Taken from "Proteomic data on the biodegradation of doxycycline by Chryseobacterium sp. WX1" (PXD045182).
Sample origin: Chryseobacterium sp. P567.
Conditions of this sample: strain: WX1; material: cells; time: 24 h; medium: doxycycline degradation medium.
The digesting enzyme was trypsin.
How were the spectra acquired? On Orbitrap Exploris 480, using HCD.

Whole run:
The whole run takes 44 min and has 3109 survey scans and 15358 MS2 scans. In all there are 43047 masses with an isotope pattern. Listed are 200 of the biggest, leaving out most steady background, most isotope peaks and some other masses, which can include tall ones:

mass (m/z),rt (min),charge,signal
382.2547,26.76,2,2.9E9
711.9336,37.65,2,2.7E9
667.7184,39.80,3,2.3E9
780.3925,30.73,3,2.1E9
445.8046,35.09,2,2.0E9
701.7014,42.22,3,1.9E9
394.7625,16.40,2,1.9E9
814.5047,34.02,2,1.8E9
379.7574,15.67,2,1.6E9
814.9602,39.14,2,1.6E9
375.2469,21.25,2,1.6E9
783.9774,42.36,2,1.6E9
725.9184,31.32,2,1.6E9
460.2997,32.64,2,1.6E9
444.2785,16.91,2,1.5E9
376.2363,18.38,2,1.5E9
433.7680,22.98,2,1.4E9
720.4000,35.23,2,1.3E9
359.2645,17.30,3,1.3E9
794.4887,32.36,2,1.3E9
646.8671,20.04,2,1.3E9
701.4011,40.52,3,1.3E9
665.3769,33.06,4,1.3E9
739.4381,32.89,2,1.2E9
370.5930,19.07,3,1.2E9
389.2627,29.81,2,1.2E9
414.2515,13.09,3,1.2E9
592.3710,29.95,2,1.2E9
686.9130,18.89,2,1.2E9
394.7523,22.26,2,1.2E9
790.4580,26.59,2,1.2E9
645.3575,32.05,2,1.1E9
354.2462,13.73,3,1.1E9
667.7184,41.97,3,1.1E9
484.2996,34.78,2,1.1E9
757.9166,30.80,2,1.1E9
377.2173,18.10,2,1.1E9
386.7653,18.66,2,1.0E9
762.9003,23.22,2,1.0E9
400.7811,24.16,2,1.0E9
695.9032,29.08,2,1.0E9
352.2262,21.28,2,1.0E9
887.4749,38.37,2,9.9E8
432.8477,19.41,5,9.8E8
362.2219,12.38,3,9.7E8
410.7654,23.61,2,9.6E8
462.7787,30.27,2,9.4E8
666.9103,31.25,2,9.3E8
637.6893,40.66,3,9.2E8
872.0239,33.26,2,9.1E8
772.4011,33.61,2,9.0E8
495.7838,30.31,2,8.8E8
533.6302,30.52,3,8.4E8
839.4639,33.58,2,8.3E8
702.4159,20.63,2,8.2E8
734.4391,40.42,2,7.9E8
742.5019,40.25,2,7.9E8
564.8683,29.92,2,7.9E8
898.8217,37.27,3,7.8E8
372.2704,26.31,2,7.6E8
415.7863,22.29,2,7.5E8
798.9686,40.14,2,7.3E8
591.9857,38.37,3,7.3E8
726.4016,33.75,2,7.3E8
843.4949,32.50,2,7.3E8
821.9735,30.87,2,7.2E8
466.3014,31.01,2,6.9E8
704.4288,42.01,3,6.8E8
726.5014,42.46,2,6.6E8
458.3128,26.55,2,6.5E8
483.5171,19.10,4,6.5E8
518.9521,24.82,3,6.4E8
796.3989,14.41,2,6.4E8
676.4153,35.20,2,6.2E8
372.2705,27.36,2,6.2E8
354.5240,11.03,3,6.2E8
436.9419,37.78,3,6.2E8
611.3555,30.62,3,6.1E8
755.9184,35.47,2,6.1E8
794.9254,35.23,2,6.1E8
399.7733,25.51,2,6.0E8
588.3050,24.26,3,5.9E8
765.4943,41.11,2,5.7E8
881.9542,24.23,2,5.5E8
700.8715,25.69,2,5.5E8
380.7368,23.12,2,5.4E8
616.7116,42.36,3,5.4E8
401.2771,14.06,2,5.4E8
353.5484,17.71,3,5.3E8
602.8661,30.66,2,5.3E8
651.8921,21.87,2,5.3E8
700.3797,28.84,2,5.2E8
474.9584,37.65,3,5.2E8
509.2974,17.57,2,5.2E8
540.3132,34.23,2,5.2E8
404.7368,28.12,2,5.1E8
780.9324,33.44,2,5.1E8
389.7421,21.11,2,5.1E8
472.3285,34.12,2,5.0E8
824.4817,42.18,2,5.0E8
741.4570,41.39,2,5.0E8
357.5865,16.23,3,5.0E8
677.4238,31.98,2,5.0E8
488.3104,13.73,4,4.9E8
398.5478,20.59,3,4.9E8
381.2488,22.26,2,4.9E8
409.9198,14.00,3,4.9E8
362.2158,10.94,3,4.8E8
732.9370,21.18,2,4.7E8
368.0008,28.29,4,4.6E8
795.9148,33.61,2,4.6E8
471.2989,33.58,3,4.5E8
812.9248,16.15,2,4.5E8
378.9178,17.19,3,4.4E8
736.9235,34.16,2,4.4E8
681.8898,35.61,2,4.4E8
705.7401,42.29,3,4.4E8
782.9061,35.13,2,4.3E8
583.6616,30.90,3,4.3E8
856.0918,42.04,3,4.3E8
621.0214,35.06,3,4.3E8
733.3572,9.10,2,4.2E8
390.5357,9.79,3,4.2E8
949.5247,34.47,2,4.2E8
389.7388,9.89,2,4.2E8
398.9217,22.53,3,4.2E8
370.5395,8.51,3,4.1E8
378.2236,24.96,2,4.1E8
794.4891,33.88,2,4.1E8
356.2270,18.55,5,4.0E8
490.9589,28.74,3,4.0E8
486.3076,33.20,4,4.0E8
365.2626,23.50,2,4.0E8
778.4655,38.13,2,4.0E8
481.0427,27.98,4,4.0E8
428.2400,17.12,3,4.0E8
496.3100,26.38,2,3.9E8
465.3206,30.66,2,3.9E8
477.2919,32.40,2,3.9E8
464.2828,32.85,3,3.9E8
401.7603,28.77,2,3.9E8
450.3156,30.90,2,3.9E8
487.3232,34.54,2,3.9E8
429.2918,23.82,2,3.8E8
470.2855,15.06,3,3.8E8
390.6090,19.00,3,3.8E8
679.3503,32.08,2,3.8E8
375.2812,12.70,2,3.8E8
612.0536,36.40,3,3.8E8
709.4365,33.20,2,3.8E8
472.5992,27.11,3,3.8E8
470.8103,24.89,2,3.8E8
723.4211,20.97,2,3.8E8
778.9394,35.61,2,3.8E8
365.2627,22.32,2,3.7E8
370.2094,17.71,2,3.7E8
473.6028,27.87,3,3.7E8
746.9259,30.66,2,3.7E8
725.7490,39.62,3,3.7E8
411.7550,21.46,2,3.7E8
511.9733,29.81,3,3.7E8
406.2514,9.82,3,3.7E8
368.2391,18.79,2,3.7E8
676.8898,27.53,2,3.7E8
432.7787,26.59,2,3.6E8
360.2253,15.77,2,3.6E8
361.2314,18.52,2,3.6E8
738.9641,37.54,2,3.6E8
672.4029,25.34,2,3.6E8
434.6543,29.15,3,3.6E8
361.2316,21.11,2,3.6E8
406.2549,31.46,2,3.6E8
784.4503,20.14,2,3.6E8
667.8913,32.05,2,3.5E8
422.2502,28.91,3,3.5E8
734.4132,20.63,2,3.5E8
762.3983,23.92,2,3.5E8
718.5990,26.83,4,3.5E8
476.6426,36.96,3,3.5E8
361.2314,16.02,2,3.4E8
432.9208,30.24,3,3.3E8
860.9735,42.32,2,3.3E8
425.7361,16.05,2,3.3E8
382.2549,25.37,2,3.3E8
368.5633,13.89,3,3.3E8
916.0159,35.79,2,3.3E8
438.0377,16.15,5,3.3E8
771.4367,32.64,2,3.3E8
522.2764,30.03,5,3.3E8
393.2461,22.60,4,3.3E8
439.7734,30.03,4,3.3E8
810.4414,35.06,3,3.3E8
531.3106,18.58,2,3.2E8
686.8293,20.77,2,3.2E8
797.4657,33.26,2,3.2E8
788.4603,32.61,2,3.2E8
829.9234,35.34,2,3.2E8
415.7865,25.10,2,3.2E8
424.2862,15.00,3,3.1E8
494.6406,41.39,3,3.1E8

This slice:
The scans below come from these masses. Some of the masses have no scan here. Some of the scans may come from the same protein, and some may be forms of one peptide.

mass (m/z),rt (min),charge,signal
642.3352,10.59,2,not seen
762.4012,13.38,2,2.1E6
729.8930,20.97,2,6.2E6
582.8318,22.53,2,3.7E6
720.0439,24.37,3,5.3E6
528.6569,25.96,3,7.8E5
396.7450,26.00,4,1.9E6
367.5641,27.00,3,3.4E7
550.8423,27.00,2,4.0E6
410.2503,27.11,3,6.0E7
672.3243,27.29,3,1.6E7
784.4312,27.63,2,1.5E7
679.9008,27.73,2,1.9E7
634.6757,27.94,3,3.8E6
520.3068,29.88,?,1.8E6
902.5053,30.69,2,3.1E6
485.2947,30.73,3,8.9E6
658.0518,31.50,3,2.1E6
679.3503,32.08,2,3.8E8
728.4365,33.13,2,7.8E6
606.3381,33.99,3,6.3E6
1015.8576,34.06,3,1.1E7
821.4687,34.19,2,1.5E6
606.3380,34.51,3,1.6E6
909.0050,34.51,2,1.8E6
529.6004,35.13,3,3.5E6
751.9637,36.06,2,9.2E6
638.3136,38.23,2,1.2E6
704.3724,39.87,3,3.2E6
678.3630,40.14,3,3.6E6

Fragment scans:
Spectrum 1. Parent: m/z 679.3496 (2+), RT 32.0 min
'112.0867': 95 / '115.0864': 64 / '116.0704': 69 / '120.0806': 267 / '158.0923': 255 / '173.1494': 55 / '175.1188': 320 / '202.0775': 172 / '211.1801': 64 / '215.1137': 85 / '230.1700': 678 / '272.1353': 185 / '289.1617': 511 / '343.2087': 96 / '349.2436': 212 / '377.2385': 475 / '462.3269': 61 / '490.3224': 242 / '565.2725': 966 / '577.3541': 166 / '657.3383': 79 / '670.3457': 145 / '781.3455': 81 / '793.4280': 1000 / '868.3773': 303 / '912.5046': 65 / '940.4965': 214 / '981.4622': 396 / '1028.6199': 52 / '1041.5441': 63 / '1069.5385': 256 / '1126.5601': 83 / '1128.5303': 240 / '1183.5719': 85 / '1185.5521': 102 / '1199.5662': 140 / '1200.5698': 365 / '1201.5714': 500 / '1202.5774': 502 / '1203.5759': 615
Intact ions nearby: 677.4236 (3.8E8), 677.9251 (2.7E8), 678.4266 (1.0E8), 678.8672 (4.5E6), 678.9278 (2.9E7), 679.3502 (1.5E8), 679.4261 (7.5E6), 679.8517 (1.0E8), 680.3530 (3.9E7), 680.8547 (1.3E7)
Annotation: 112.0867 is Imm-R-NH3, 120.0806 is Imm-F, 158.0923 is y1-NH3, 175.1188 is y1, 215.1137 is y2-NH3, 230.1700 is whole tag, 272.1353 is y3-NH3, 289.1617 is y3, 349.2436 is a1, 377.2385 is b1, 462.3269 is a2, 490.3224 is b2, 565.2725 is y5, 577.3541 is b3, 670.3457 is p-H2O²⁺, 781.3455 is y7, 793.4280 is b5, 868.3773 is y8, 912.5046 is a6, 940.4965 is b6, 981.4622 is y9, 1041.5441 is a7, 1069.5385 is b7, 1126.5601 is b8, 1183.5719 is b9
Likeliest peptide: (+229.16)-FLSTDFEGGR
Confidence: 0.99
Could also be: none
From: Ribose 5-phosphate isomerase B (rpiB, A0AAD0YU03, Chryseobacterium indologenes)

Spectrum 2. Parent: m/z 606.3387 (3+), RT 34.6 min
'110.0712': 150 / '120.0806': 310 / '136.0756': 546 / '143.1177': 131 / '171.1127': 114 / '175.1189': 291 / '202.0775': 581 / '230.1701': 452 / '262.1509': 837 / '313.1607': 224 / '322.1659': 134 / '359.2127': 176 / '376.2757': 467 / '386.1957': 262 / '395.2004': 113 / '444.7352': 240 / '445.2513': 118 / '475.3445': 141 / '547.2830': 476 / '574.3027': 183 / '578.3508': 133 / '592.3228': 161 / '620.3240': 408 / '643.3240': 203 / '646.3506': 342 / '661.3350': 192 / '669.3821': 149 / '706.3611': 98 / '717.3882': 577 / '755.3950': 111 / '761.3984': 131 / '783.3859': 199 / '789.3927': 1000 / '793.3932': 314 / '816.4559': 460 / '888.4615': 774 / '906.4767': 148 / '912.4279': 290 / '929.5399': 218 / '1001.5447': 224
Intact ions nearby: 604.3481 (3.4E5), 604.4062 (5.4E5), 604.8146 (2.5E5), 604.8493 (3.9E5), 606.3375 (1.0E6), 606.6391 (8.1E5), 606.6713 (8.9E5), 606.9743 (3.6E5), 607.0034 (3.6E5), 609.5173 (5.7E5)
Annotation: 143.1177 is int(VA-CO), 171.1127 is int(VA), 175.1189 is y1, 230.1701 is whole tag, 262.1509 is y2, 359.2127 is b1, 547.2830 is y5, 574.3027 is b3, 643.3240 is b4-H2O, 646.3506 is y6, 661.3350 is b4, 717.3882 is y7, 761.3984 is a5, 789.3927 is b5, 816.4559 is y8, 888.4615 is b6, 929.5399 is y9, 1001.5447 is b7
Likeliest peptide: (+229.16)-ENTSQVLVAVGLN(+0.98)SR
Confidence: 0.98
Could also be: none
From: Glyoxalase/bleomycin resistance/extradiol dioxygenase family protein (EU348_09745, A0A411DM59, Chryseobacterium indologenes)

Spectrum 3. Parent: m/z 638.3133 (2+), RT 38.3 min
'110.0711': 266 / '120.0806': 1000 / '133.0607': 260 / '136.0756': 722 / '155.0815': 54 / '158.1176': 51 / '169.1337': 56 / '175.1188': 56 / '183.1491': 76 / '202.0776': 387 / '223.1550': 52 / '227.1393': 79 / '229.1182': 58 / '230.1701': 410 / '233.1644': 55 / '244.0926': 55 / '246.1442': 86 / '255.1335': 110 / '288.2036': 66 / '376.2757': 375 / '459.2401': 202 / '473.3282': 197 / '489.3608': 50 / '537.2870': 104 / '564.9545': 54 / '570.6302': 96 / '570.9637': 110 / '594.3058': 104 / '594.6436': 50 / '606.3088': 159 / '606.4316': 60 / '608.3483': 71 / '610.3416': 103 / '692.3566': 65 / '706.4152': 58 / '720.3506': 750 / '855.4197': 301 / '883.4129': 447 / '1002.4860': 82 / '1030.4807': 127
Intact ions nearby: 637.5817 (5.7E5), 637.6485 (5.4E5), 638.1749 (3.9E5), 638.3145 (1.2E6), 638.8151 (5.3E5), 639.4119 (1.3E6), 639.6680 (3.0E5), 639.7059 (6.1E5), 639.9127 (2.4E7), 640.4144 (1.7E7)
Annotation: 120.0806 is Imm-F, 133.0607 is y1, 136.0756 is Imm-Y, 229.1182 is y2-NH3, 230.1701 is whole tag, 246.1442 is y2, 459.2401 is b2, 606.3088 is b3, 692.3566 is a4, 720.3506 is b4, 855.4197 is a5, 883.4129 is b5, 1002.4860 is a6, 1030.4807 is b6
Likeliest peptide: (+229.16)-NDFNYFLN
Confidence: 0.99
Could also be: none
From: TonB-dependent receptor (EU348_04490, A0A411DJE1, Chryseobacterium indologenes)

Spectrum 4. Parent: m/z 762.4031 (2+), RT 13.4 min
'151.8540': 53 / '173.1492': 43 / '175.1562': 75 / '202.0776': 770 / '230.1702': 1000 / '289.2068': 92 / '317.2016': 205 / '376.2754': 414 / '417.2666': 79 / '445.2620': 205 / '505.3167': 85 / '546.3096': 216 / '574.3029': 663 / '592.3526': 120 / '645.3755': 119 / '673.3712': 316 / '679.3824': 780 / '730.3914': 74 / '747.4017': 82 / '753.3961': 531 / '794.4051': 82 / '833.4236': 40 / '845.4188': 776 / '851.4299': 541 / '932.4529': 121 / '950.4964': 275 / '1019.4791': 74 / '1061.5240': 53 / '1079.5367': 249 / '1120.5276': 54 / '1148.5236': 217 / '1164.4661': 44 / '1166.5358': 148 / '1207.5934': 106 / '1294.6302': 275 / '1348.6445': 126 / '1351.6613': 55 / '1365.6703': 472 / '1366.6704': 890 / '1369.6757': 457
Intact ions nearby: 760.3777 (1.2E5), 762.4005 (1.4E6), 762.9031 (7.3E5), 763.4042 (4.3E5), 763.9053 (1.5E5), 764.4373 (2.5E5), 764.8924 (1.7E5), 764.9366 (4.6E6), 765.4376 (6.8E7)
Annotation: 230.1702 is whole tag, 289.2068 is a1, 317.2016 is b1, 376.2754 is y1, 417.2666 is a2, 445.2620 is b2, 505.3167 is y2, 546.3096 is a3, 574.3029 is b3, 592.3526 is y3, 645.3755 is a4, 673.3712 is b4, 679.3824 is y4, 730.3914 is b5, 753.3961 is p-H2O²⁺, 794.4051 is y5, 833.4236 is y6-H2O, 845.4188 is b6, 851.4299 is y6, 932.4529 is b7, 950.4964 is y7, 1019.4791 is b8, 1061.5240 is y8-H2O, 1079.5367 is y8, 1120.5276 is a9, 1148.5236 is b9, 1207.5934 is y9
Likeliest peptide: (+229.16)-SQEVGDSSEK(+229.16)
Confidence: 0.99
Could also be: none
From: Chaperonin GroEL (groL, A0A411DKB4, Chryseobacterium indologenes)

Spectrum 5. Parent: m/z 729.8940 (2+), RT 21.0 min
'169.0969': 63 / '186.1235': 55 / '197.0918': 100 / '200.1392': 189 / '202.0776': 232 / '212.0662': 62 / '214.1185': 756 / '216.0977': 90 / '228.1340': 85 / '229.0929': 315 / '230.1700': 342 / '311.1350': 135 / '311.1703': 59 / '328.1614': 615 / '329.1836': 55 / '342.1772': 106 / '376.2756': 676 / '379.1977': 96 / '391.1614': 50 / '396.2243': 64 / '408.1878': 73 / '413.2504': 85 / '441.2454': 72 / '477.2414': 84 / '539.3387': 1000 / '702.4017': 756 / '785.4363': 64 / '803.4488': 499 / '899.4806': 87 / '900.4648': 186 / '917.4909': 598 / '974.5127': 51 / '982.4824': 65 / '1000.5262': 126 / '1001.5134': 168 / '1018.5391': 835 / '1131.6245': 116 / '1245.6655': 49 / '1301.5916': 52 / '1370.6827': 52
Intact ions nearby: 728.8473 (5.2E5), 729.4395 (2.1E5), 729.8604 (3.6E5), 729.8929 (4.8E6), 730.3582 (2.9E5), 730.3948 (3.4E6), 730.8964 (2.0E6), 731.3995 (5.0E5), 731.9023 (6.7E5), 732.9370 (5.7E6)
Annotation: 186.1235 is a2, 197.0918 is b2-NH3, 200.1392 is int(NL-CO), 214.1185 is b2, 216.0977 is int(TN), 228.1340 is int(NL), 229.0929 is int(NN), 230.1700 is whole tag, 311.1350 is b3-NH3, 311.1703 is int(NLT-H2O), 328.1614 is b3, 329.1836 is int(NLT), 342.1772 is int(NNL), 376.2756 is y1, 413.2504 is a4, 441.2454 is b4, 539.3387 is y2, 702.4017 is y3, 785.4363 is y4-H2O, 803.4488 is y4, 899.4806 is y5-H2O, 900.4648 is y5-NH3, 917.4909 is y5, 1000.5262 is y6-H2O, 1001.5134 is y6-NH3, 1018.5391 is y6, 1131.6245 is y7, 1245.6655 is y8
Likeliest peptide: VNNLTNTYYK(+229.16)
Confidence: 0.99
Could also be: none
From: TonB-dependent receptor (EU348_04490, A0A411DJE1, Chryseobacterium indologenes)

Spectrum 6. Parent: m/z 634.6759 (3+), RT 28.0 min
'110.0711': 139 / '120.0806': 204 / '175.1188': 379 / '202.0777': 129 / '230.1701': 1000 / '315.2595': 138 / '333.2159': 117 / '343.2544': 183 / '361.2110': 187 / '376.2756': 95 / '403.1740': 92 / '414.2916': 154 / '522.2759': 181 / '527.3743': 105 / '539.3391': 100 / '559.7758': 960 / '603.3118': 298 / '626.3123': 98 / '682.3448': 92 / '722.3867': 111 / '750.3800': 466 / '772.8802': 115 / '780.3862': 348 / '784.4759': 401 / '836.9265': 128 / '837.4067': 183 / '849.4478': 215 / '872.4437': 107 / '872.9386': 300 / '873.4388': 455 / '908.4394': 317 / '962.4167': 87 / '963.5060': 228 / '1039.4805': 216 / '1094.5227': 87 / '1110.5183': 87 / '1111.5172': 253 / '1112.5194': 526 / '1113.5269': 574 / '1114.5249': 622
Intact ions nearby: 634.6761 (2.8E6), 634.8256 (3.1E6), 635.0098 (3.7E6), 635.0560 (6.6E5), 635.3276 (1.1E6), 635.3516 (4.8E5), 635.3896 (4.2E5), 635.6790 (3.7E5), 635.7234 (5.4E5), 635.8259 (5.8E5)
Annotation: no ion series assigned
Likeliest peptide: unassigned

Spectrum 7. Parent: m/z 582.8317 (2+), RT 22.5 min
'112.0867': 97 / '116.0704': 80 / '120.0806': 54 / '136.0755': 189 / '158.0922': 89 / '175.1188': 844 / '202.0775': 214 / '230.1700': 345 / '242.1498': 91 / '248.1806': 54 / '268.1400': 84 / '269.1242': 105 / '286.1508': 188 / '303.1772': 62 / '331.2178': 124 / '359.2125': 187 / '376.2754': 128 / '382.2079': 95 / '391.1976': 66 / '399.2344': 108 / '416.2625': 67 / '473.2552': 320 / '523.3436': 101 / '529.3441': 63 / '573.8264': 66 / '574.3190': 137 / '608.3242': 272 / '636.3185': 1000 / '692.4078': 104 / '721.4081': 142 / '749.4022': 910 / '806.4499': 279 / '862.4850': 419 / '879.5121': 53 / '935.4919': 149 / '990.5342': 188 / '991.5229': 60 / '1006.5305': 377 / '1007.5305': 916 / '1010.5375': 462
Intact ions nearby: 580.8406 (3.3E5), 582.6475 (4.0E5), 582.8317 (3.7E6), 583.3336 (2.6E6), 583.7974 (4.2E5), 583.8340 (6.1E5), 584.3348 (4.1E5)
Annotation: 112.0867 is Imm-R-NH3, 136.0755 is Imm-Y, 158.0922 is y1-NH3, 175.1188 is y1, 230.1700 is whole tag, 242.1498 is int(LQ), 286.1508 is y2-NH3, 303.1772 is y2, 331.2178 is a1, 359.2125 is b1, 391.1976 is int(NYI), 399.2344 is y3-NH3, 416.2625 is y3, 473.2552 is b2, 529.3441 is y4, 573.8264 is p-H2O²⁺, 574.3190 is p-NH3²⁺, 608.3242 is a3, 636.3185 is b3, 692.4078 is y5, 721.4081 is a4, 749.4022 is b4, 806.4499 is y6, 862.4850 is b5
Likeliest peptide: (+229.16)-ENYILQR
Confidence: 0.95
Could also be: none
From: Circularly permuted type 2 ATP-grasp protein (AOB46_13315, A0A0N0IVU4, Chryseobacterium indologenes)

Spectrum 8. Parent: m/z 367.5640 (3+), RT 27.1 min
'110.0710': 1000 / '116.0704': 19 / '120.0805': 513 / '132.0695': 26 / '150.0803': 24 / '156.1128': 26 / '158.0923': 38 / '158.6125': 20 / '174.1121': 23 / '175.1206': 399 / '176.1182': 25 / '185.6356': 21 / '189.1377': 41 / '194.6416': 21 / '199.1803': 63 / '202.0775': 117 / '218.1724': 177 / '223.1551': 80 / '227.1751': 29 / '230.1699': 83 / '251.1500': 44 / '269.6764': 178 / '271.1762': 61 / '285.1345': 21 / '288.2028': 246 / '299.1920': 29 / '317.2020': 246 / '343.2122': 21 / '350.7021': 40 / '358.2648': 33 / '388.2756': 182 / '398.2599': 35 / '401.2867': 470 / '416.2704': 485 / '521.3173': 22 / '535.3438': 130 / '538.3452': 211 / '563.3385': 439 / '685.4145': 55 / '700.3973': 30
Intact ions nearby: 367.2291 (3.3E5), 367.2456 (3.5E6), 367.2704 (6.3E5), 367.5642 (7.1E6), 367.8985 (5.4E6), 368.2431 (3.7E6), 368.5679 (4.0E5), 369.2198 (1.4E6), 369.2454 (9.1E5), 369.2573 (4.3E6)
Annotation: 110.0710 is Imm-H, 120.0805 is Imm-F, 158.0923 is y1-NH3, 175.1206 is y1, 199.1803 is int(II-CO), 223.1551 is int(HI-CO), 227.1751 is int(II), 230.1699 is whole tag, 251.1500 is int(HI), 269.6764 is y4²⁺, 271.1762 is y2-NH3, 285.1345 is int(FH), 288.2028 is y2, 317.2020 is b1, 343.2122 is y5²⁺, 350.7021 is b4²⁺, 388.2756 is a2, 398.2599 is b2-H2O, 401.2867 is y3, 416.2704 is b2, 521.3173 is y4-NH3, 535.3438 is a3, 538.3452 is y4, 563.3385 is b3, 685.4145 is y5, 700.3973 is b4
Likeliest peptide: (+229.16)-SVFHIIR
Confidence: 0.99
Could also be: none
From: Arsenate reductase (Glutaredoxin) (EG352_06315, A0A1Z3W200, Chryseobacterium indologenes)

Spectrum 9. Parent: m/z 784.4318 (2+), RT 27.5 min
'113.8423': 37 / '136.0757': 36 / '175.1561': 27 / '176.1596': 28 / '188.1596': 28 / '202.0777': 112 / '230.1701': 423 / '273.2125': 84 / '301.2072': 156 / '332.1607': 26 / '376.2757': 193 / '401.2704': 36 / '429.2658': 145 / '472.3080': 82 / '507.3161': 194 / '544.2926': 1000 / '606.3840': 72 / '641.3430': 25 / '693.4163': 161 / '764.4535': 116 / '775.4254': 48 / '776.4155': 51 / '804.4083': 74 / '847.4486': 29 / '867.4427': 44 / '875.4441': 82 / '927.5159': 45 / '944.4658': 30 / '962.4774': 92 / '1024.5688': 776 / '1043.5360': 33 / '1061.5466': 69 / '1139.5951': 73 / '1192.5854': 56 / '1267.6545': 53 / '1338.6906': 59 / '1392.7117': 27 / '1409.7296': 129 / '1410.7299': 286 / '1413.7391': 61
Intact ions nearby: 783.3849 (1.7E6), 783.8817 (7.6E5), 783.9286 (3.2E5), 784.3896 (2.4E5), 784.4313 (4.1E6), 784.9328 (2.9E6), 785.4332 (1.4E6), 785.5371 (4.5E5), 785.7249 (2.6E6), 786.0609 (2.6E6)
Annotation: 136.0757 is Imm-Y, 230.1701 is whole tag, 273.2125 is a1, 301.2072 is b1, 332.1607 is int(PYA), 376.2757 is y1, 401.2704 is a2, 429.2658 is b2, 507.3161 is y2, 544.2926 is b3, 606.3840 is y3, 641.3430 is b4, 693.4163 is y4, 764.4535 is y5, 775.4254 is p-H2O²⁺, 776.4155 is a5, 804.4083 is b5, 847.4486 is a6, 875.4441 is b6, 927.5159 is y6, 944.4658 is b7-H2O, 962.4774 is b7, 1024.5688 is y7, 1043.5360 is b8-H2O, 1061.5466 is b8, 1139.5951 is y8, 1192.5854 is b9, 1267.6545 is y9
Likeliest peptide: (+229.16)-AQDPYASVMK(+229.16)
Confidence: 0.99
Could also be: none
From: DUF4350 domain-containing protein (EU348_11945, A0A411DNI7, Chryseobacterium indologenes)

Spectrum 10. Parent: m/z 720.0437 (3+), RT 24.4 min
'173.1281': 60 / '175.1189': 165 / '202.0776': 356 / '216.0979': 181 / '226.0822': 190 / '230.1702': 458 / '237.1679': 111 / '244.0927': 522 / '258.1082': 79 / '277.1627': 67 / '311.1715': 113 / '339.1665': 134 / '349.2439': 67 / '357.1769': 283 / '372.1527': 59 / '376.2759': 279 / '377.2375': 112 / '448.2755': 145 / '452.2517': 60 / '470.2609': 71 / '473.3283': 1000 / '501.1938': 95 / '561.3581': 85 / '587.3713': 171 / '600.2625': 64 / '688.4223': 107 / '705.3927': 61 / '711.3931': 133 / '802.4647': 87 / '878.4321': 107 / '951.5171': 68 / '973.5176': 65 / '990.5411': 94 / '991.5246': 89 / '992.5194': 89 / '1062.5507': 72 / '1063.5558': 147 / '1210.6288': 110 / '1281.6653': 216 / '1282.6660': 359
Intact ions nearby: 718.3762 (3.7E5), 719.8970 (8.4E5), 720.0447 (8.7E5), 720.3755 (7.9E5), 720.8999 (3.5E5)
Annotation: 216.0979 is a2, 226.0822 is b2-H2O, 230.1702 is whole tag, 237.1679 is y2²⁺, 244.0927 is b2, 258.1082 is int(EQ), 339.1665 is b3-H2O, 357.1769 is b3, 372.1527 is int(NEQ), 376.2759 is y1, 470.2609 is b4, 473.3283 is y2, 501.1938 is int(NEQE), 587.3713 is y3, 688.4223 is y4, 802.4647 is y5, 973.5176 is y7-NH3, 990.5411 is y7
Likeliest peptide: ENIIVNEQEVSTNTNPK(+229.16)
Confidence: 0.99
Could also be: none
From: Type VI secretion system baseplate subunit TssK (EU348_11190, A0A411DMX4, Chryseobacterium indologenes)

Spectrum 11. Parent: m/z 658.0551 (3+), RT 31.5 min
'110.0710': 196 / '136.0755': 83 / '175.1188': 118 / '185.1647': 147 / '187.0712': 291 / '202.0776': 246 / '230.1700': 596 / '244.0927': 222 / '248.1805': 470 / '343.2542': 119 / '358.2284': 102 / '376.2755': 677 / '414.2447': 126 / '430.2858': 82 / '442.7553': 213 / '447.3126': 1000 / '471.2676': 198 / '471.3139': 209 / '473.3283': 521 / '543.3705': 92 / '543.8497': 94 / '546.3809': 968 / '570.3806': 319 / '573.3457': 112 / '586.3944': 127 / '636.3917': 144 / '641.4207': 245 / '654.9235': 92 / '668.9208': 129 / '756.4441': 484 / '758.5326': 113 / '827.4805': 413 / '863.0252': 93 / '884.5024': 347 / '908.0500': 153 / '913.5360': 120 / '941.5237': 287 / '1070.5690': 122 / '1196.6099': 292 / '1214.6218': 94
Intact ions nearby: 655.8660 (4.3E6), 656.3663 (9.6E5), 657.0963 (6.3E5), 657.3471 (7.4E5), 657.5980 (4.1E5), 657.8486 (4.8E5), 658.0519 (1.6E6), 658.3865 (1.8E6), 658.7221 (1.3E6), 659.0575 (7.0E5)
Annotation: 187.0712 is int(AN(+0.98)), 230.1700 is whole tag, 244.0927 is int(N(+0.98)AG), 358.2284 is b1, 376.2755 is y1, 430.2858 is y2-NH3, 447.3126 is y2, 471.3139 is b2, 546.3809 is y3, 570.3806 is b3, 641.4207 is b4, 756.4441 is b5, 758.5326 is y5, 827.4805 is b6, 884.5024 is b7, 913.5360 is a8, 941.5237 is b8, 1070.5690 is b9, 1196.6099 is b11-H2O, 1214.6218 is b11
Likeliest peptide: (+229.16)-QIVAN(+0.98)AGGEGSVIVAK(+229.16)
Confidence: 0.99
Could also be: none
From: Chaperonin GroEL (groL, A0A411DKB4, Chryseobacterium indologenes)

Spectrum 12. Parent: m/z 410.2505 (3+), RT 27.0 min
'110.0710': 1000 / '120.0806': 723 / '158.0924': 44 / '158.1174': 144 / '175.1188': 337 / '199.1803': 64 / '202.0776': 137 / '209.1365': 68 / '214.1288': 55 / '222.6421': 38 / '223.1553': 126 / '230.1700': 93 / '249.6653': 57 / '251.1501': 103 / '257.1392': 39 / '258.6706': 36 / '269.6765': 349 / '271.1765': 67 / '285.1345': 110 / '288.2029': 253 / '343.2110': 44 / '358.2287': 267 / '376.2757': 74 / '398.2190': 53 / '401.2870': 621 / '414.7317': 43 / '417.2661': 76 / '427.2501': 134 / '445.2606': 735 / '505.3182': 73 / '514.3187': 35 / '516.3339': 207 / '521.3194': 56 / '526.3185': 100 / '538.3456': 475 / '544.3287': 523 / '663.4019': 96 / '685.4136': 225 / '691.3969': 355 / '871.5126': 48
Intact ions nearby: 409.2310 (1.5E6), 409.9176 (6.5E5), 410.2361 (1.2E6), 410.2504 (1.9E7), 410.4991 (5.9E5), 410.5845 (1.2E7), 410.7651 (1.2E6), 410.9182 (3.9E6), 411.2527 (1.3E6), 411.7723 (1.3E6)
Compared with scan 8, the neutral mass is about 128.06 Da heavier. Shared peaks include scan 8's y1, y2, y3, y4, y4²⁺, y5 and y5²⁺. Moved by the same mass, divided by the ion's charge: that scan's b1 to 445.2606 (b2 here), b2 to 544.3287 (b3 here), b3 to 691.3969 (b4 here), b4²⁺ to 414.7317 (b5²⁺ here).
Annotation: 110.0710 is Imm-H, 120.0806 is Imm-F, 158.0924 is y1-NH3, 175.1188 is y1, 223.1553 is int(HI-CO), 230.1700 is whole tag, 251.1501 is int(HI), 257.1392 is int(FH-CO), 269.6765 is y4²⁺, 271.1765 is y2-NH3, 285.1345 is int(FH), 288.2029 is y2, 343.2110 is y5²⁺, 358.2287 is b1, 398.2190 is int(FHI), 401.2870 is y3, 414.7317 is b5²⁺, 417.2661 is a2, 427.2501 is b2-H2O, 445.2606 is b2, 516.3339 is a3, 521.3194 is y4-NH3, 526.3185 is b3-H2O, 538.3456 is y4, 544.3287 is b3, 663.4019 is a4, 685.4136 is y5, 691.3969 is b4, 871.5126 is y7
Likeliest peptide: (+229.16)-QSVFHIIR
Confidence: 0.99
Could also be: none
From: Arsenate reductase (Glutaredoxin) (EG352_06315, A0A1Z3W200, Chryseobacterium indologenes)

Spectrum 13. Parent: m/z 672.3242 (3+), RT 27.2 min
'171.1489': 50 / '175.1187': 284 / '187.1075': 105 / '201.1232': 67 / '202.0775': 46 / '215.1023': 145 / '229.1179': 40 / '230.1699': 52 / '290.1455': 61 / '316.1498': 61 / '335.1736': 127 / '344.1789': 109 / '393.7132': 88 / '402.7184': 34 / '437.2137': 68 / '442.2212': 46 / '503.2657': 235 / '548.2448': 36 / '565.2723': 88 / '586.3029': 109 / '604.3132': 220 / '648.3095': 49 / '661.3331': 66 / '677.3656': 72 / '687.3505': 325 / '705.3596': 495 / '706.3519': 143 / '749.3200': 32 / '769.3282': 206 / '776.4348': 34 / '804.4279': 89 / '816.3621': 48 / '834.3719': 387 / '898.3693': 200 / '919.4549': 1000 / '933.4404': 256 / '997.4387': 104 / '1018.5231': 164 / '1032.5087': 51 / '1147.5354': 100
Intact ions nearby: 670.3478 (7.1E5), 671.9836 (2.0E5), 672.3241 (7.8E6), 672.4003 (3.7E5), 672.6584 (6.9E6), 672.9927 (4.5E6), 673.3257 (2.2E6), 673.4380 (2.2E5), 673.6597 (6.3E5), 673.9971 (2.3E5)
Annotation: 175.1187 is y1, 187.1075 is int(VD-CO), 201.1232 is int(TV), 215.1023 is int(VD), 229.1179 is int(VE), 230.1699 is whole tag, 290.1455 is y2, 316.1498 is int(TVD), 437.2137 is y3, 503.2657 is b3, 548.2448 is y4-NH3, 565.2723 is y4, 586.3029 is b4-H2O, 604.3132 is b4, 648.3095 is y5-CH4SO, 677.3656 is a5, 687.3505 is b5-H2O, 705.3596 is b5, 769.3282 is y6, 776.4348 is a6, 804.4279 is b6, 834.3719 is y7-CH4SO, 898.3693 is y7, 919.4549 is b7, 933.4404 is y8-CH4SO, 997.4387 is y8, 1018.5231 is b8, 1032.5087 is y9-CH4SO, 1147.5354 is y10-CH4SO
Likeliest peptide: (+229.16)-GTDTTVDVVEGM(+15.99)QFDR
Confidence: 0.99
Could also be: none
From: Chaperonin GroEL (groL, A0A411DKB4, Chryseobacterium indologenes)

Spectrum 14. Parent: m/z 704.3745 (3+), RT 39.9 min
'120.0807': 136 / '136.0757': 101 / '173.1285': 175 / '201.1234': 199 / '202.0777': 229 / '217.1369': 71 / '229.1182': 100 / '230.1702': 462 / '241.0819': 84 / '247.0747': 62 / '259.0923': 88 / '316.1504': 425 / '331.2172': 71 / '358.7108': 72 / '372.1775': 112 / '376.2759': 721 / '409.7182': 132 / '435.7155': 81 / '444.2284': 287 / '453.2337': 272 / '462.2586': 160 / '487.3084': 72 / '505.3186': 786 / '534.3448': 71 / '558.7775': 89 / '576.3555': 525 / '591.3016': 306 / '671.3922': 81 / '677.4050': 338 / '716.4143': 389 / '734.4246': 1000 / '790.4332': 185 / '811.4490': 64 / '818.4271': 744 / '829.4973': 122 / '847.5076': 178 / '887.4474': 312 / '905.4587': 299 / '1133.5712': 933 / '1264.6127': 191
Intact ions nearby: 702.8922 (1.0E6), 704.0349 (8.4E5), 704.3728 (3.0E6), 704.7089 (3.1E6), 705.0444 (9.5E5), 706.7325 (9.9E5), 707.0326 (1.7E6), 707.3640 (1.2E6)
Annotation: 173.1285 is int(IS-CO), 201.1234 is int(IS), 229.1182 is int(LD), 230.1702 is whole tag, 247.0747 is int(DM), 316.1504 is int(SLD), 331.2172 is b1, 358.7108 is y5-H2O²⁺, 376.2759 is y1, 462.2586 is b2, 487.3084 is y2-H2O, 505.3186 is y2, 576.3555 is y3, 591.3016 is b3, 677.4050 is y4, 716.4143 is y5-H2O, 734.4246 is y5, 790.4332 is a5, 818.4271 is b5, 829.4973 is y6-H2O, 847.5076 is y6, 887.4474 is b6-H2O, 905.4587 is b6, 1133.5712 is b8, 1264.6127 is b9
Likeliest peptide: (+229.16)-TMENISLDMLGTAEK(+229.16)
Confidence: 0.99
Could also be: none
From: Chaperonin GroEL (groL, A0A411DKB4, Chryseobacterium indologenes)

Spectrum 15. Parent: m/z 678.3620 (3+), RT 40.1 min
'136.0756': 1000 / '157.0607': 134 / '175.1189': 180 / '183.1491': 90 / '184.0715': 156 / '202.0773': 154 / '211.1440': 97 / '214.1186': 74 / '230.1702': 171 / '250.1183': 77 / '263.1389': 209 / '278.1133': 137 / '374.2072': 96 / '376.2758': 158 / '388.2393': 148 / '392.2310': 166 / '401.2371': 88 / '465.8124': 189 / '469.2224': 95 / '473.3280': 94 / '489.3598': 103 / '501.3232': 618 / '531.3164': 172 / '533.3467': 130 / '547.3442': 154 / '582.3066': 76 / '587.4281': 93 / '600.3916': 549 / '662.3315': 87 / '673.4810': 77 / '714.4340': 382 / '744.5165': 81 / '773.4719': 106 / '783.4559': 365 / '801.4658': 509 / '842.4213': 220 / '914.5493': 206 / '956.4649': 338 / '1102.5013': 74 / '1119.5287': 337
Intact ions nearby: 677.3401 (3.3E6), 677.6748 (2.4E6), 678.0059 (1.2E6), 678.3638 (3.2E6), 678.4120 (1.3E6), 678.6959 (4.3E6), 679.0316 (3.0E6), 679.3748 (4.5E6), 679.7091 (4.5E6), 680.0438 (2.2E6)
Annotation: 136.0756 is Imm-Y, 175.1189 is y1, 183.1491 is int(PL-CO), 211.1440 is int(PL), 214.1186 is int(VN), 230.1702 is whole tag, 250.1183 is int(YN-CO), 278.1133 is int(YN), 374.2072 is int(YPL), 388.2393 is b2, 469.2224 is y3, 473.3280 is a3, 501.3232 is b3, 582.3066 is y4, 600.3916 is b4, 662.3315 is y5-NH3, 714.4340 is b5, 773.4719 is a6, 783.4559 is b6-H2O, 801.4658 is b6, 842.4213 is y6, 914.5493 is b7, 956.4649 is y7, 1102.5013 is y8-NH3, 1119.5287 is y8
Likeliest peptide: (+229.16)-GTIVNSLYNYPLYMR
Confidence: 0.99
Could also be: none
From: YpdA family putative bacillithiol disulfide reductase (ypdA, A0A411DJ21, Chryseobacterium indologenes)

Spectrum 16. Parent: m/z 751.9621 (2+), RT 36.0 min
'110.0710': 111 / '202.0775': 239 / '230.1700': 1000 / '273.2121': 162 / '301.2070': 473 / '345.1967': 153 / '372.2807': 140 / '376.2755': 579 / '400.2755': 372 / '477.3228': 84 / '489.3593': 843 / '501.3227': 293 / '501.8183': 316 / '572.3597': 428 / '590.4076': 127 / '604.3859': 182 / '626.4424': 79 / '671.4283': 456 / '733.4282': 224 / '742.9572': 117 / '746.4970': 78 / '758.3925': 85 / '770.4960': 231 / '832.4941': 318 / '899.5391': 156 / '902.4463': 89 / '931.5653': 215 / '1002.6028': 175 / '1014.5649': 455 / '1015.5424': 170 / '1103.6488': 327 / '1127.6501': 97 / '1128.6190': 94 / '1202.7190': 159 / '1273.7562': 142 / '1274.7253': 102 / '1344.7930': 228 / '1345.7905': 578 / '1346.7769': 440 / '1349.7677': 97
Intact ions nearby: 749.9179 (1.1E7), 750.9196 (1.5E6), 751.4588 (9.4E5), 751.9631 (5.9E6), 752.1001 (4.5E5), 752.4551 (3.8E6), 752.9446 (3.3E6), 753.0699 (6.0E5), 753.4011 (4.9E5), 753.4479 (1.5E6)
Annotation: 230.1700 is whole tag, 273.2121 is a1, 301.2070 is b1, 372.2807 is a2, 376.2755 is y1, 400.2755 is b2, 489.3593 is y2, 501.3227 is b3, 572.3597 is b4, 604.3859 is y3, 671.4283 is b5, 733.4282 is y4, 742.9572 is p-H2O²⁺, 770.4960 is b6, 832.4941 is y5, 899.5391 is b7, 931.5653 is y6, 1002.6028 is y7, 1014.5649 is b8, 1103.6488 is y8, 1127.6501 is b9, 1202.7190 is y9
Likeliest peptide: (+229.16)-AVTAVVEN(+0.98)LK(+229.16)
Confidence: 0.99
Could also be: none
From: Chaperonin GroEL (groL, A0A411DKB4, Chryseobacterium indologenes)

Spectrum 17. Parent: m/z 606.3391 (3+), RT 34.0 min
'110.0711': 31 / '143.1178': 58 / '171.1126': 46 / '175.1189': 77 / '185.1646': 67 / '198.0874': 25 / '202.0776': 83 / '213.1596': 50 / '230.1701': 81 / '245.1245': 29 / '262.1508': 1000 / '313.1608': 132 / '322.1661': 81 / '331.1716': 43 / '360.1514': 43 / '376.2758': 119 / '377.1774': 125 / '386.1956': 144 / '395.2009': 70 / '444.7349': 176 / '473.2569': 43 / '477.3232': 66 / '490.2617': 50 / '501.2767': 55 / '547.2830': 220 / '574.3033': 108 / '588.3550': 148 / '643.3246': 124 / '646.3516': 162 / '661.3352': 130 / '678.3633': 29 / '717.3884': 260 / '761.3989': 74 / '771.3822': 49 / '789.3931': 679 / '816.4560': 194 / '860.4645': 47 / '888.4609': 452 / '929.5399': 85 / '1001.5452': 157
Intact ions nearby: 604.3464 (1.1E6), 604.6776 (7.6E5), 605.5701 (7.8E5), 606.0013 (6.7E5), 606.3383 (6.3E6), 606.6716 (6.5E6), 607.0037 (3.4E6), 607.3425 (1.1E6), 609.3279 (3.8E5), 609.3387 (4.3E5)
The same precursor as scan 2. The peaks in common include scan 2's b7, y1, y2, y5, y6, y7, y8 and y9.
Annotation: 143.1178 is int(VA-CO), 171.1126 is int(VA), 175.1189 is y1, 185.1646 is int(VL-CO), 213.1596 is int(VL), 230.1701 is whole tag, 245.1245 is y2-NH3, 262.1508 is y2, 360.1514 is y3-NH3, 377.1774 is y3, 473.2569 is b2, 490.2617 is y4, 547.2830 is y5, 574.3033 is b3, 643.3246 is b4-H2O, 646.3516 is y6, 661.3352 is b4, 717.3884 is y7, 761.3989 is a5, 771.3822 is b5-H2O, 789.3931 is b5, 816.4560 is y8, 860.4645 is a6, 888.4609 is b6, 929.5399 is y9, 1001.5452 is b7
Likeliest peptide: (+229.16)-ENTSQVLVAVGLN(+0.98)SR
Confidence: 0.99
Could also be: none
From: Glyoxalase/bleomycin resistance/extradiol dioxygenase family protein (EU348_09745, A0A411DM59, Chryseobacterium indologenes)

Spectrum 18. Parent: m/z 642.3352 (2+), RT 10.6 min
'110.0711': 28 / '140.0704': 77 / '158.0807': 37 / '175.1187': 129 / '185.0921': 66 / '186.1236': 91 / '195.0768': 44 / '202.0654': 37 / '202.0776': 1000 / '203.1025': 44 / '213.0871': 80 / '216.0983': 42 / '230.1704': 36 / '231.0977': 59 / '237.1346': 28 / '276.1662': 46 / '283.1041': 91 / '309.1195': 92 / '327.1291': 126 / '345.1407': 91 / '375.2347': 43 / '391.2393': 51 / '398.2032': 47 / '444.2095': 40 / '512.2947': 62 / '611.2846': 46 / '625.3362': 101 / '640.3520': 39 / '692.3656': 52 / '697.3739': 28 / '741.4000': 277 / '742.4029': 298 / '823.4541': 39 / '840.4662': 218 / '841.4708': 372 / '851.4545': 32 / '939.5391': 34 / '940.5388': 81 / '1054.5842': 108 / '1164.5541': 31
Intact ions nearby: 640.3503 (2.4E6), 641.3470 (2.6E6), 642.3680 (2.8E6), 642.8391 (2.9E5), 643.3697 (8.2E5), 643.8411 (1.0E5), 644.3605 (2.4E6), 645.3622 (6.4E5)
Annotation: 110.0711 is Imm-H, 175.1187 is y1, 203.1025 is a2, 213.0871 is b2-H2O, 231.0977 is b2, 276.1662 is y2, 327.1291 is b3-H2O, 345.1407 is b3, 375.2347 is y3, 444.2095 is b4, 512.2947 is y4, 640.3520 is y5, 741.4000 is y6, 840.4662 is y7, 939.5391 is y8
Likeliest peptide: ETNVVTQHVTR
Confidence: 0.90
Could also be: none
From: Glycosyltransferase (EU348_15770, A0A411DQD9, Chryseobacterium indologenes)

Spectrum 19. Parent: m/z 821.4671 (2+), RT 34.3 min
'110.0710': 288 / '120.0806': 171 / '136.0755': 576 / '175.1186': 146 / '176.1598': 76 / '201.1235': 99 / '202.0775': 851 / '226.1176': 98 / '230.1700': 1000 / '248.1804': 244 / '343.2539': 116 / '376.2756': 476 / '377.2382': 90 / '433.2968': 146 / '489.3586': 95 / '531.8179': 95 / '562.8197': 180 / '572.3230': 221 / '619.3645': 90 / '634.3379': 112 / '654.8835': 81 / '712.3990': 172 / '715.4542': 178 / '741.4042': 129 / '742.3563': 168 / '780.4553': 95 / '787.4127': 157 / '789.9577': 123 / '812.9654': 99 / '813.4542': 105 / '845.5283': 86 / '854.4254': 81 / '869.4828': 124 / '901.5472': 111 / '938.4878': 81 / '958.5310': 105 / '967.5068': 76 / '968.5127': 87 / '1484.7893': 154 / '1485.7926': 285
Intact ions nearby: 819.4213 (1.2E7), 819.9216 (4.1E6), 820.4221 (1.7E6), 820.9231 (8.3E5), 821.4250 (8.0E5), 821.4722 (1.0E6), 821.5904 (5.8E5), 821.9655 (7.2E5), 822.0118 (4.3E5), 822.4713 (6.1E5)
Annotation: 120.0806 is Imm-F, 136.0755 is Imm-Y, 230.1700 is whole tag, 376.2756 is y1, 377.2382 is b1, 433.2968 is y2, 634.3379 is b3, 845.5283 is y6, 854.4254 is b5, 967.5068 is b6, 968.5127 is b6 13C
Likeliest peptide: (+229.16)-FQEYGIIEGK(+229.16)
Confidence: 0.99
Could also be: none
From: HlyD family efflux transporter periplasmic adaptor subunit (EU348_20230, A0A411DSM0, Chryseobacterium indologenes)

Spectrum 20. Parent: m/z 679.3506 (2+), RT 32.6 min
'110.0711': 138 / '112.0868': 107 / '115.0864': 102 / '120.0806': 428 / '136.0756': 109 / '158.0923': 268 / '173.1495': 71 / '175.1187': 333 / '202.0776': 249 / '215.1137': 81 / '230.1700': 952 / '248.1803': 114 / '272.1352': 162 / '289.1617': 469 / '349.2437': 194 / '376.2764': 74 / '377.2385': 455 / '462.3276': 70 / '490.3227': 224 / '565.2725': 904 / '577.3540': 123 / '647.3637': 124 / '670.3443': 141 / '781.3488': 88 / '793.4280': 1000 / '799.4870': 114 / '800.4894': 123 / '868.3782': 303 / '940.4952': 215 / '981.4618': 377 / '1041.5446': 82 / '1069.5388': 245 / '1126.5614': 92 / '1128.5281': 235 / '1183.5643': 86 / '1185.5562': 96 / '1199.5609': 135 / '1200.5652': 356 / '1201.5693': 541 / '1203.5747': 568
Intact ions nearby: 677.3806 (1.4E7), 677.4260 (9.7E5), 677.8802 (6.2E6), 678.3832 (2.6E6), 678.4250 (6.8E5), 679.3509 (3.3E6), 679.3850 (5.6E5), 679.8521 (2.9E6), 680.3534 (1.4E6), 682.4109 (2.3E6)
The same precursor as scan 1. The peaks in common include scan 1's b7, b8, y1, y3, y5, y7, y8 and y9.
Annotation: 112.0868 is Imm-R-NH3, 120.0806 is Imm-F, 158.0923 is y1-NH3, 175.1187 is y1, 215.1137 is y2-NH3, 230.1700 is whole tag, 272.1352 is y3-NH3, 289.1617 is y3, 349.2437 is a1, 377.2385 is b1, 462.3276 is a2, 490.3227 is b2, 565.2725 is y5, 577.3540 is b3, 670.3443 is p-H2O²⁺, 781.3488 is y7, 793.4280 is b5, 868.3782 is y8, 940.4952 is b6, 981.4618 is y9, 1041.5446 is a7, 1069.5388 is b7, 1126.5614 is b8
Likeliest peptide: (+229.16)-FLSTDFEGGR
Confidence: 0.99
Could also be: none
From: Ribose 5-phosphate isomerase B (rpiB, A0AAD0YU03, Chryseobacterium indologenes)

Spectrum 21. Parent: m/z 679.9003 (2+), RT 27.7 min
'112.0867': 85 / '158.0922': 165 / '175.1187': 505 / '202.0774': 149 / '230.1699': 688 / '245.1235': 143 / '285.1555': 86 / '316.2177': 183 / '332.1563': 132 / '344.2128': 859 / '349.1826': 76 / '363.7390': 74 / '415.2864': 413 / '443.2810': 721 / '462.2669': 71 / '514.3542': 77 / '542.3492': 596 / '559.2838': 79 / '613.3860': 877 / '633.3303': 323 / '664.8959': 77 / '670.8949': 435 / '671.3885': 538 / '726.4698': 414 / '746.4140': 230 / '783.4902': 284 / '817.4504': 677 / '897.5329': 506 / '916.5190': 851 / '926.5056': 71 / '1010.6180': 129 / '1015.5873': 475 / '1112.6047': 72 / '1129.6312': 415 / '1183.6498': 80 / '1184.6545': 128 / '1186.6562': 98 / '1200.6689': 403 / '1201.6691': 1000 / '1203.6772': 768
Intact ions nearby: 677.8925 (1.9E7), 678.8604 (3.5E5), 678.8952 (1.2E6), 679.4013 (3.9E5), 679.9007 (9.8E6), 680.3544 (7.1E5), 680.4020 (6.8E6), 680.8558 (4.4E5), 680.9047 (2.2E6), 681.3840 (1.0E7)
Annotation: 112.0867 is Imm-R-NH3, 158.0922 is y1-NH3, 175.1187 is y1, 230.1699 is whole tag, 245.1235 is y2-NH3, 285.1555 is int(IGN), 316.2177 is a1, 332.1563 is y3-NH3, 344.2128 is b1, 349.1826 is y3, 415.2864 is a2, 443.2810 is b2, 462.2669 is y4, 514.3542 is a3, 542.3492 is b3, 559.2838 is y5-NH3, 613.3860 is b4, 633.3303 is y6, 670.8949 is p-H2O²⁺, 671.3885 is p-NH3²⁺, 726.4698 is b5, 746.4140 is y7, 783.4902 is b6, 817.4504 is y8, 897.5329 is b7, 916.5190 is y9, 1010.6180 is b8, 1015.5873 is y10
Likeliest peptide: (+229.16)-NVVAIGNLSSR
Confidence: 0.99
Could also be: none
From: Glycosyltransferase (EU348_15770, A0A411DQD9, Chryseobacterium indologenes)

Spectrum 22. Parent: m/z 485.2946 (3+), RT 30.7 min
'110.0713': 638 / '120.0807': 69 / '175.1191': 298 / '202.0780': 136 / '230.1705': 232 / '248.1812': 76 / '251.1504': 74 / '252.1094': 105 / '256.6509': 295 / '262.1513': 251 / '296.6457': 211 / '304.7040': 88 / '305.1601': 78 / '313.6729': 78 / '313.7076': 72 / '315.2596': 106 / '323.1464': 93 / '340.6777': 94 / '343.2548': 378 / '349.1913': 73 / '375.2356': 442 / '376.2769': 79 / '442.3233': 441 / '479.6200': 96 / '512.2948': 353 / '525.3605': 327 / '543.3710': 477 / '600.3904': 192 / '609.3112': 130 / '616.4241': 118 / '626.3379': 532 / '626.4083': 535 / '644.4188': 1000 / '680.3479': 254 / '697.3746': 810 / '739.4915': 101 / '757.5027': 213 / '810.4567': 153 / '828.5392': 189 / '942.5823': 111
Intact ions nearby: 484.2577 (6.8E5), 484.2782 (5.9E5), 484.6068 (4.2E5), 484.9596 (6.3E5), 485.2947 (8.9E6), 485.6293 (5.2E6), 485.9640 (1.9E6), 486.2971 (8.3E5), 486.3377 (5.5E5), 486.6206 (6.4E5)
Annotation: 110.0713 is Imm-H, 175.1191 is y1, 230.1705 is whole tag, 251.1504 is int(HL), 252.1094 is int(NH), 256.6509 is y4²⁺, 262.1513 is y2, 305.1601 is y5-NH3²⁺, 313.6729 is y5²⁺, 315.2596 is a1, 323.1464 is int(ANH), 340.6777 is y6-NH3²⁺, 343.2548 is b1, 349.1913 is y6²⁺, 375.2356 is y3, 442.3233 is b2, 479.6200 is p-NH3³⁺, 512.2948 is y4, 525.3605 is b3-H2O, 543.3710 is b3, 609.3112 is y5-NH3, 616.4241 is a4, 626.3379 is y5, 626.4083 is b4-H2O, 644.4188 is b4, 680.3479 is y6-NH3, 697.3746 is y6, 739.4915 is b5-H2O, 757.5027 is b5, 810.4567 is y7, 828.5392 is b6, 942.5823 is b7
Likeliest peptide: (+229.16)-IVTTIANHLSR
Confidence: 0.99
Could also be: none
From: Glycosyltransferase (EU348_15770, A0A411DQD9, Chryseobacterium indologenes)

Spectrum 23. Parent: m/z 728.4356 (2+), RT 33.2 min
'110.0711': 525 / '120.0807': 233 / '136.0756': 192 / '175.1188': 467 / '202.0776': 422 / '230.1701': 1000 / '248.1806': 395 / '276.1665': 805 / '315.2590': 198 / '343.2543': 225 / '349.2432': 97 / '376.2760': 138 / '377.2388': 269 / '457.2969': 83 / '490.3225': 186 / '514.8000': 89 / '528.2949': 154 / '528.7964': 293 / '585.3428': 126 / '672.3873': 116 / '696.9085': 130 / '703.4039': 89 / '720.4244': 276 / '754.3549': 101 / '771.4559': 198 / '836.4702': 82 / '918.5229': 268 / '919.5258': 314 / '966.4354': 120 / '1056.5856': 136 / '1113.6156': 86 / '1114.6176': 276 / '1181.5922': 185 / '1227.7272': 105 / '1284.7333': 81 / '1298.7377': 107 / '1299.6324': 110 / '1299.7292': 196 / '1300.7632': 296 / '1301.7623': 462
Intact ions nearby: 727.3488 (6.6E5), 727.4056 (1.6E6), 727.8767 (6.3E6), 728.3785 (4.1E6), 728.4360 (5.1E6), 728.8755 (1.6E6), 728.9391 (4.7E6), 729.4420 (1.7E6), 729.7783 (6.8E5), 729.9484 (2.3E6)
Compared with scan 12, the neutral mass is about 227.13 Da heavier. Shared peaks include scan 12's y1. Moved by the same mass, divided by the ion's charge: that scan's b2 to 672.3873 (b4 here), b3 to 771.4559 (b5 here), b4 to 918.5229 (b6 here), b5²⁺ to 528.2949 (b7²⁺ here).
Annotation: 110.0711 is Imm-H, 120.0807 is Imm-F, 175.1188 is y1, 230.1701 is whole tag, 315.2590 is a1, 343.2543 is b1, 457.2969 is b2, 528.2949 is b7²⁺, 672.3873 is b4, 771.4559 is b5, 918.5229 is b6, 1113.6156 is y9
Likeliest peptide: (+229.16)-LNQSVFHIIR
Confidence: 0.99
Could also be: none
From: Arsenate reductase (Glutaredoxin) (EG352_06315, A0A1Z3W200, Chryseobacterium indologenes)

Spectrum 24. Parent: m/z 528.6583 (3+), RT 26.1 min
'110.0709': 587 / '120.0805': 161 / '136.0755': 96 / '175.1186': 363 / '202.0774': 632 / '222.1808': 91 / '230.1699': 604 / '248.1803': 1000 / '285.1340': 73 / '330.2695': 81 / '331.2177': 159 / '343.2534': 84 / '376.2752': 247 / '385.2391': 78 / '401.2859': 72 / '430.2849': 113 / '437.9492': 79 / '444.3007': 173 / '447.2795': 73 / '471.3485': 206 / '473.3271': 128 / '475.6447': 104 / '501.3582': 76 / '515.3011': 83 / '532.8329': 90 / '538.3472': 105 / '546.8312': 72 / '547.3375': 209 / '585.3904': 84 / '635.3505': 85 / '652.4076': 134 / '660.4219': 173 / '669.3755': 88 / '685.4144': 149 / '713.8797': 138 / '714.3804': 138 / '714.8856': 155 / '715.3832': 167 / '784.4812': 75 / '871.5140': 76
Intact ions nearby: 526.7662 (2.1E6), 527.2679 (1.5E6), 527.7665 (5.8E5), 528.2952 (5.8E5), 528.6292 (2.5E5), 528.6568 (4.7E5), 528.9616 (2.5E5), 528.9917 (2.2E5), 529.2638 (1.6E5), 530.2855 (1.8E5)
Against scan 23, the neutral mass is about 128.10 Da heavier. Recurring here: that scan's y1. Moved by the same mass: scan 23's b1 to 471.3485 (b2 here), b2 to 585.3904 (b3 here).
Annotation: 110.0709 is Imm-H, 120.0805 is Imm-F, 175.1186 is y1, 230.1699 is whole tag, 330.2695 is a1, 401.2859 is y3, 471.3485 is b2, 515.3011 is b7-NH3²⁺, 538.3472 is y4, 585.3904 is b3, 685.4144 is y5, 784.4812 is y6, 871.5140 is y7
Likeliest peptide: K(+229.16)LNQSVFHIIR
Confidence: 0.98
Could also be: none
From: Arsenate reductase (Glutaredoxin) (EG352_06315, A0A1Z3W200, Chryseobacterium indologenes)

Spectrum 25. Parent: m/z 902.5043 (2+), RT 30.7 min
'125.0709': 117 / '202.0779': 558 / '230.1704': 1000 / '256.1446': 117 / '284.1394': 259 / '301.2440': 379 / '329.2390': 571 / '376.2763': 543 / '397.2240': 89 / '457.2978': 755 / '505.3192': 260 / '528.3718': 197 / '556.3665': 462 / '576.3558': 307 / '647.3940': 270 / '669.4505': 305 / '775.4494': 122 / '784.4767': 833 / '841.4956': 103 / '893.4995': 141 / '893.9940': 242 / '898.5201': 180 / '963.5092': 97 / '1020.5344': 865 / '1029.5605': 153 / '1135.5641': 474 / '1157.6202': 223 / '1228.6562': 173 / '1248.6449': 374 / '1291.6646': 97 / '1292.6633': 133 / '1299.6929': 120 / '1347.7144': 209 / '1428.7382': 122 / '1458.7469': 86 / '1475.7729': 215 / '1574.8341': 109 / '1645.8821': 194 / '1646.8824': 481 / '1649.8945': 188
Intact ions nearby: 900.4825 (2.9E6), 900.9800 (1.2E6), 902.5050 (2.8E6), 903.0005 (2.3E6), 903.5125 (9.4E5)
Annotation: 230.1704 is whole tag, 301.2440 is a1, 329.2390 is b1, 376.2763 is y1, 457.2978 is b2, 505.3192 is y2, 528.3718 is a3, 556.3665 is b3, 576.3558 is y3, 647.3940 is y4, 669.4505 is b4, 775.4494 is y5, 784.4767 is b5, 841.4956 is b6, 893.4995 is p-H2O²⁺, 893.9940 is p-NH3²⁺, 898.5201 is b7, 963.5092 is y7, 1020.5344 is y8, 1029.5605 is b8, 1135.5641 is y9, 1157.6202 is b9, 1228.6562 is b10, 1248.6449 is y10, 1299.6929 is b11, 1347.7144 is y11, 1428.7382 is b12, 1458.7469 is y12-NH3, 1475.7729 is y12
Likeliest peptide: (+229.16)-VQVLDGGMQAAEK(+229.16)
Confidence: 0.99
Could also be: none
From: Sulfurtransferase (EU348_18675, A0A411DRU8, Chryseobacterium indologenes)

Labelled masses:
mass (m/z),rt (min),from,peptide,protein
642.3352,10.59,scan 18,ETNVVTQHVTR,Glycosyltransferase (A0A411DQD9)
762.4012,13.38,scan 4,(+229.16)-SQEVGDSSEK(+229.16),groL
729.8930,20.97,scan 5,VNNLTNTYYK(+229.16),TonB-dependent receptor (A0A411DJE1)
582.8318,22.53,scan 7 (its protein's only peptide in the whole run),(+229.16)-ENYILQR,Circularly permuted type 2 ATP-grasp protein (A0A0N0IVU4) (rests on one peptide)
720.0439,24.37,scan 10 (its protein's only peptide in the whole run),ENIIVNEQEVSTNTNPK(+229.16),Type VI secretion system baseplate subunit TssK (A0A411DMX4) (rests on one peptide)
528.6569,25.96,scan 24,K(+229.16)LNQSVFHIIR,Arsenate reductase (Glutaredoxin) (A0A1Z3W200)
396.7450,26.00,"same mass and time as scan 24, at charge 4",K(+229.16)LNQSVFHIIR,Arsenate reductase (Glutaredoxin) (A0A1Z3W200)
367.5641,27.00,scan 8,(+229.16)-SVFHIIR,Arsenate reductase (Glutaredoxin) (A0A1Z3W200)
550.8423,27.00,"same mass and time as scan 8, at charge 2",(+229.16)-SVFHIIR,Arsenate reductase (Glutaredoxin) (A0A1Z3W200)
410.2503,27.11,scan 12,(+229.16)-QSVFHIIR,Arsenate reductase (Glutaredoxin) (A0A1Z3W200)
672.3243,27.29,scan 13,(+229.16)-GTDTTVDVVEGM(+15.99)QFDR,groL
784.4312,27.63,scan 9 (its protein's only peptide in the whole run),(+229.16)-AQDPYASVMK(+229.16),DUF4350 domain-containing protein (A0A411DNI7) (rests on one peptide)
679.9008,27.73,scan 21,(+229.16)-NVVAIGNLSSR,Glycosyltransferase (A0A411DQD9)
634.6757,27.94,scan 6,not assigned,-
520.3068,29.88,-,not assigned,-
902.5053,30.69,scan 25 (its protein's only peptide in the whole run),(+229.16)-VQVLDGGMQAAEK(+229.16),Sulfurtransferase (A0A411DRU8) (rests on one peptide)
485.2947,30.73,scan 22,(+229.16)-IVTTIANHLSR,Glycosyltransferase (A0A411DQD9)
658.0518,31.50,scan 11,(+229.16)-QIVAN(+0.98)AGGEGSVIVAK(+229.16),groL
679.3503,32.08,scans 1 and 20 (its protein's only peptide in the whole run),(+229.16)-FLSTDFEGGR,rpiB (rests on one peptide)
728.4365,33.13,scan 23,(+229.16)-LNQSVFHIIR,Arsenate reductase (Glutaredoxin) (A0A1Z3W200)
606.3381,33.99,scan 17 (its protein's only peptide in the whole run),(+229.16)-ENTSQVLVAVGLN(+0.98)SR,Glyoxalase/bleomycin resistance/extradiol dioxygenase family protein (A0A411DM59) (rests on one peptide)
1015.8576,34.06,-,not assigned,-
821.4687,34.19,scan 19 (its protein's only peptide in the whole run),(+229.16)-FQEYGIIEGK(+229.16),HlyD family efflux transporter periplasmic adaptor subunit (A0A411DSM0) (rests on one peptide)
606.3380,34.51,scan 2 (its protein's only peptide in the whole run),(+229.16)-ENTSQVLVAVGLN(+0.98)SR,Glyoxalase/bleomycin resistance/extradiol dioxygenase family protein (A0A411DM59) (rests on one peptide)
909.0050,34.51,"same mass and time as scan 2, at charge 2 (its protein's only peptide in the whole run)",(+229.16)-ENTSQVLVAVGLN(+0.98)SR,Glyoxalase/bleomycin resistance/extradiol dioxygenase family protein (A0A411DM59) (rests on one peptide)
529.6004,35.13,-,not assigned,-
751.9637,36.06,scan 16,(+229.16)-AVTAVVEN(+0.98)LK(+229.16),groL
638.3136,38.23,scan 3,(+229.16)-NDFNYFLN,TonB-dependent receptor (A0A411DJE1)
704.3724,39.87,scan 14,(+229.16)-TMENISLDMLGTAEK(+229.16),groL
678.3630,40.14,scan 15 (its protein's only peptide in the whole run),(+229.16)-GTIVNSLYNYPLYMR,ypdA (rests on one peptide)

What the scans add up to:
- Scans 3 and 5: 2 peptides of TonB-dependent receptor (EU348_04490, A0A411DJE1, Chryseobacterium indologenes). These scans cover residues 308-315 and 579-588 of its 608 residues.
- Scans 4, 11, 13, 14 and 16: 5 peptides of Chaperonin GroEL (groL, A0A411DKB4, Chryseobacterium indologenes). These scans cover residues 122-131, 134-143, 182-197, 308-322 and 453-468 of its 541 residues.
- Scans 8, 12, 23 and 24: 4 peptides of Arsenate reductase (Glutaredoxin) (EG352_06315, A0A1Z3W200, Chryseobacterium indologenes). These scans cover residues 49-59 of its 116 residues.
- Scans 18, 21 and 22: 3 peptides of Glycosyltransferase (EU348_15770, A0A411DQD9, Chryseobacterium indologenes). These scans cover residues 21-31, 111-121 and 190-200 of its 360 residues.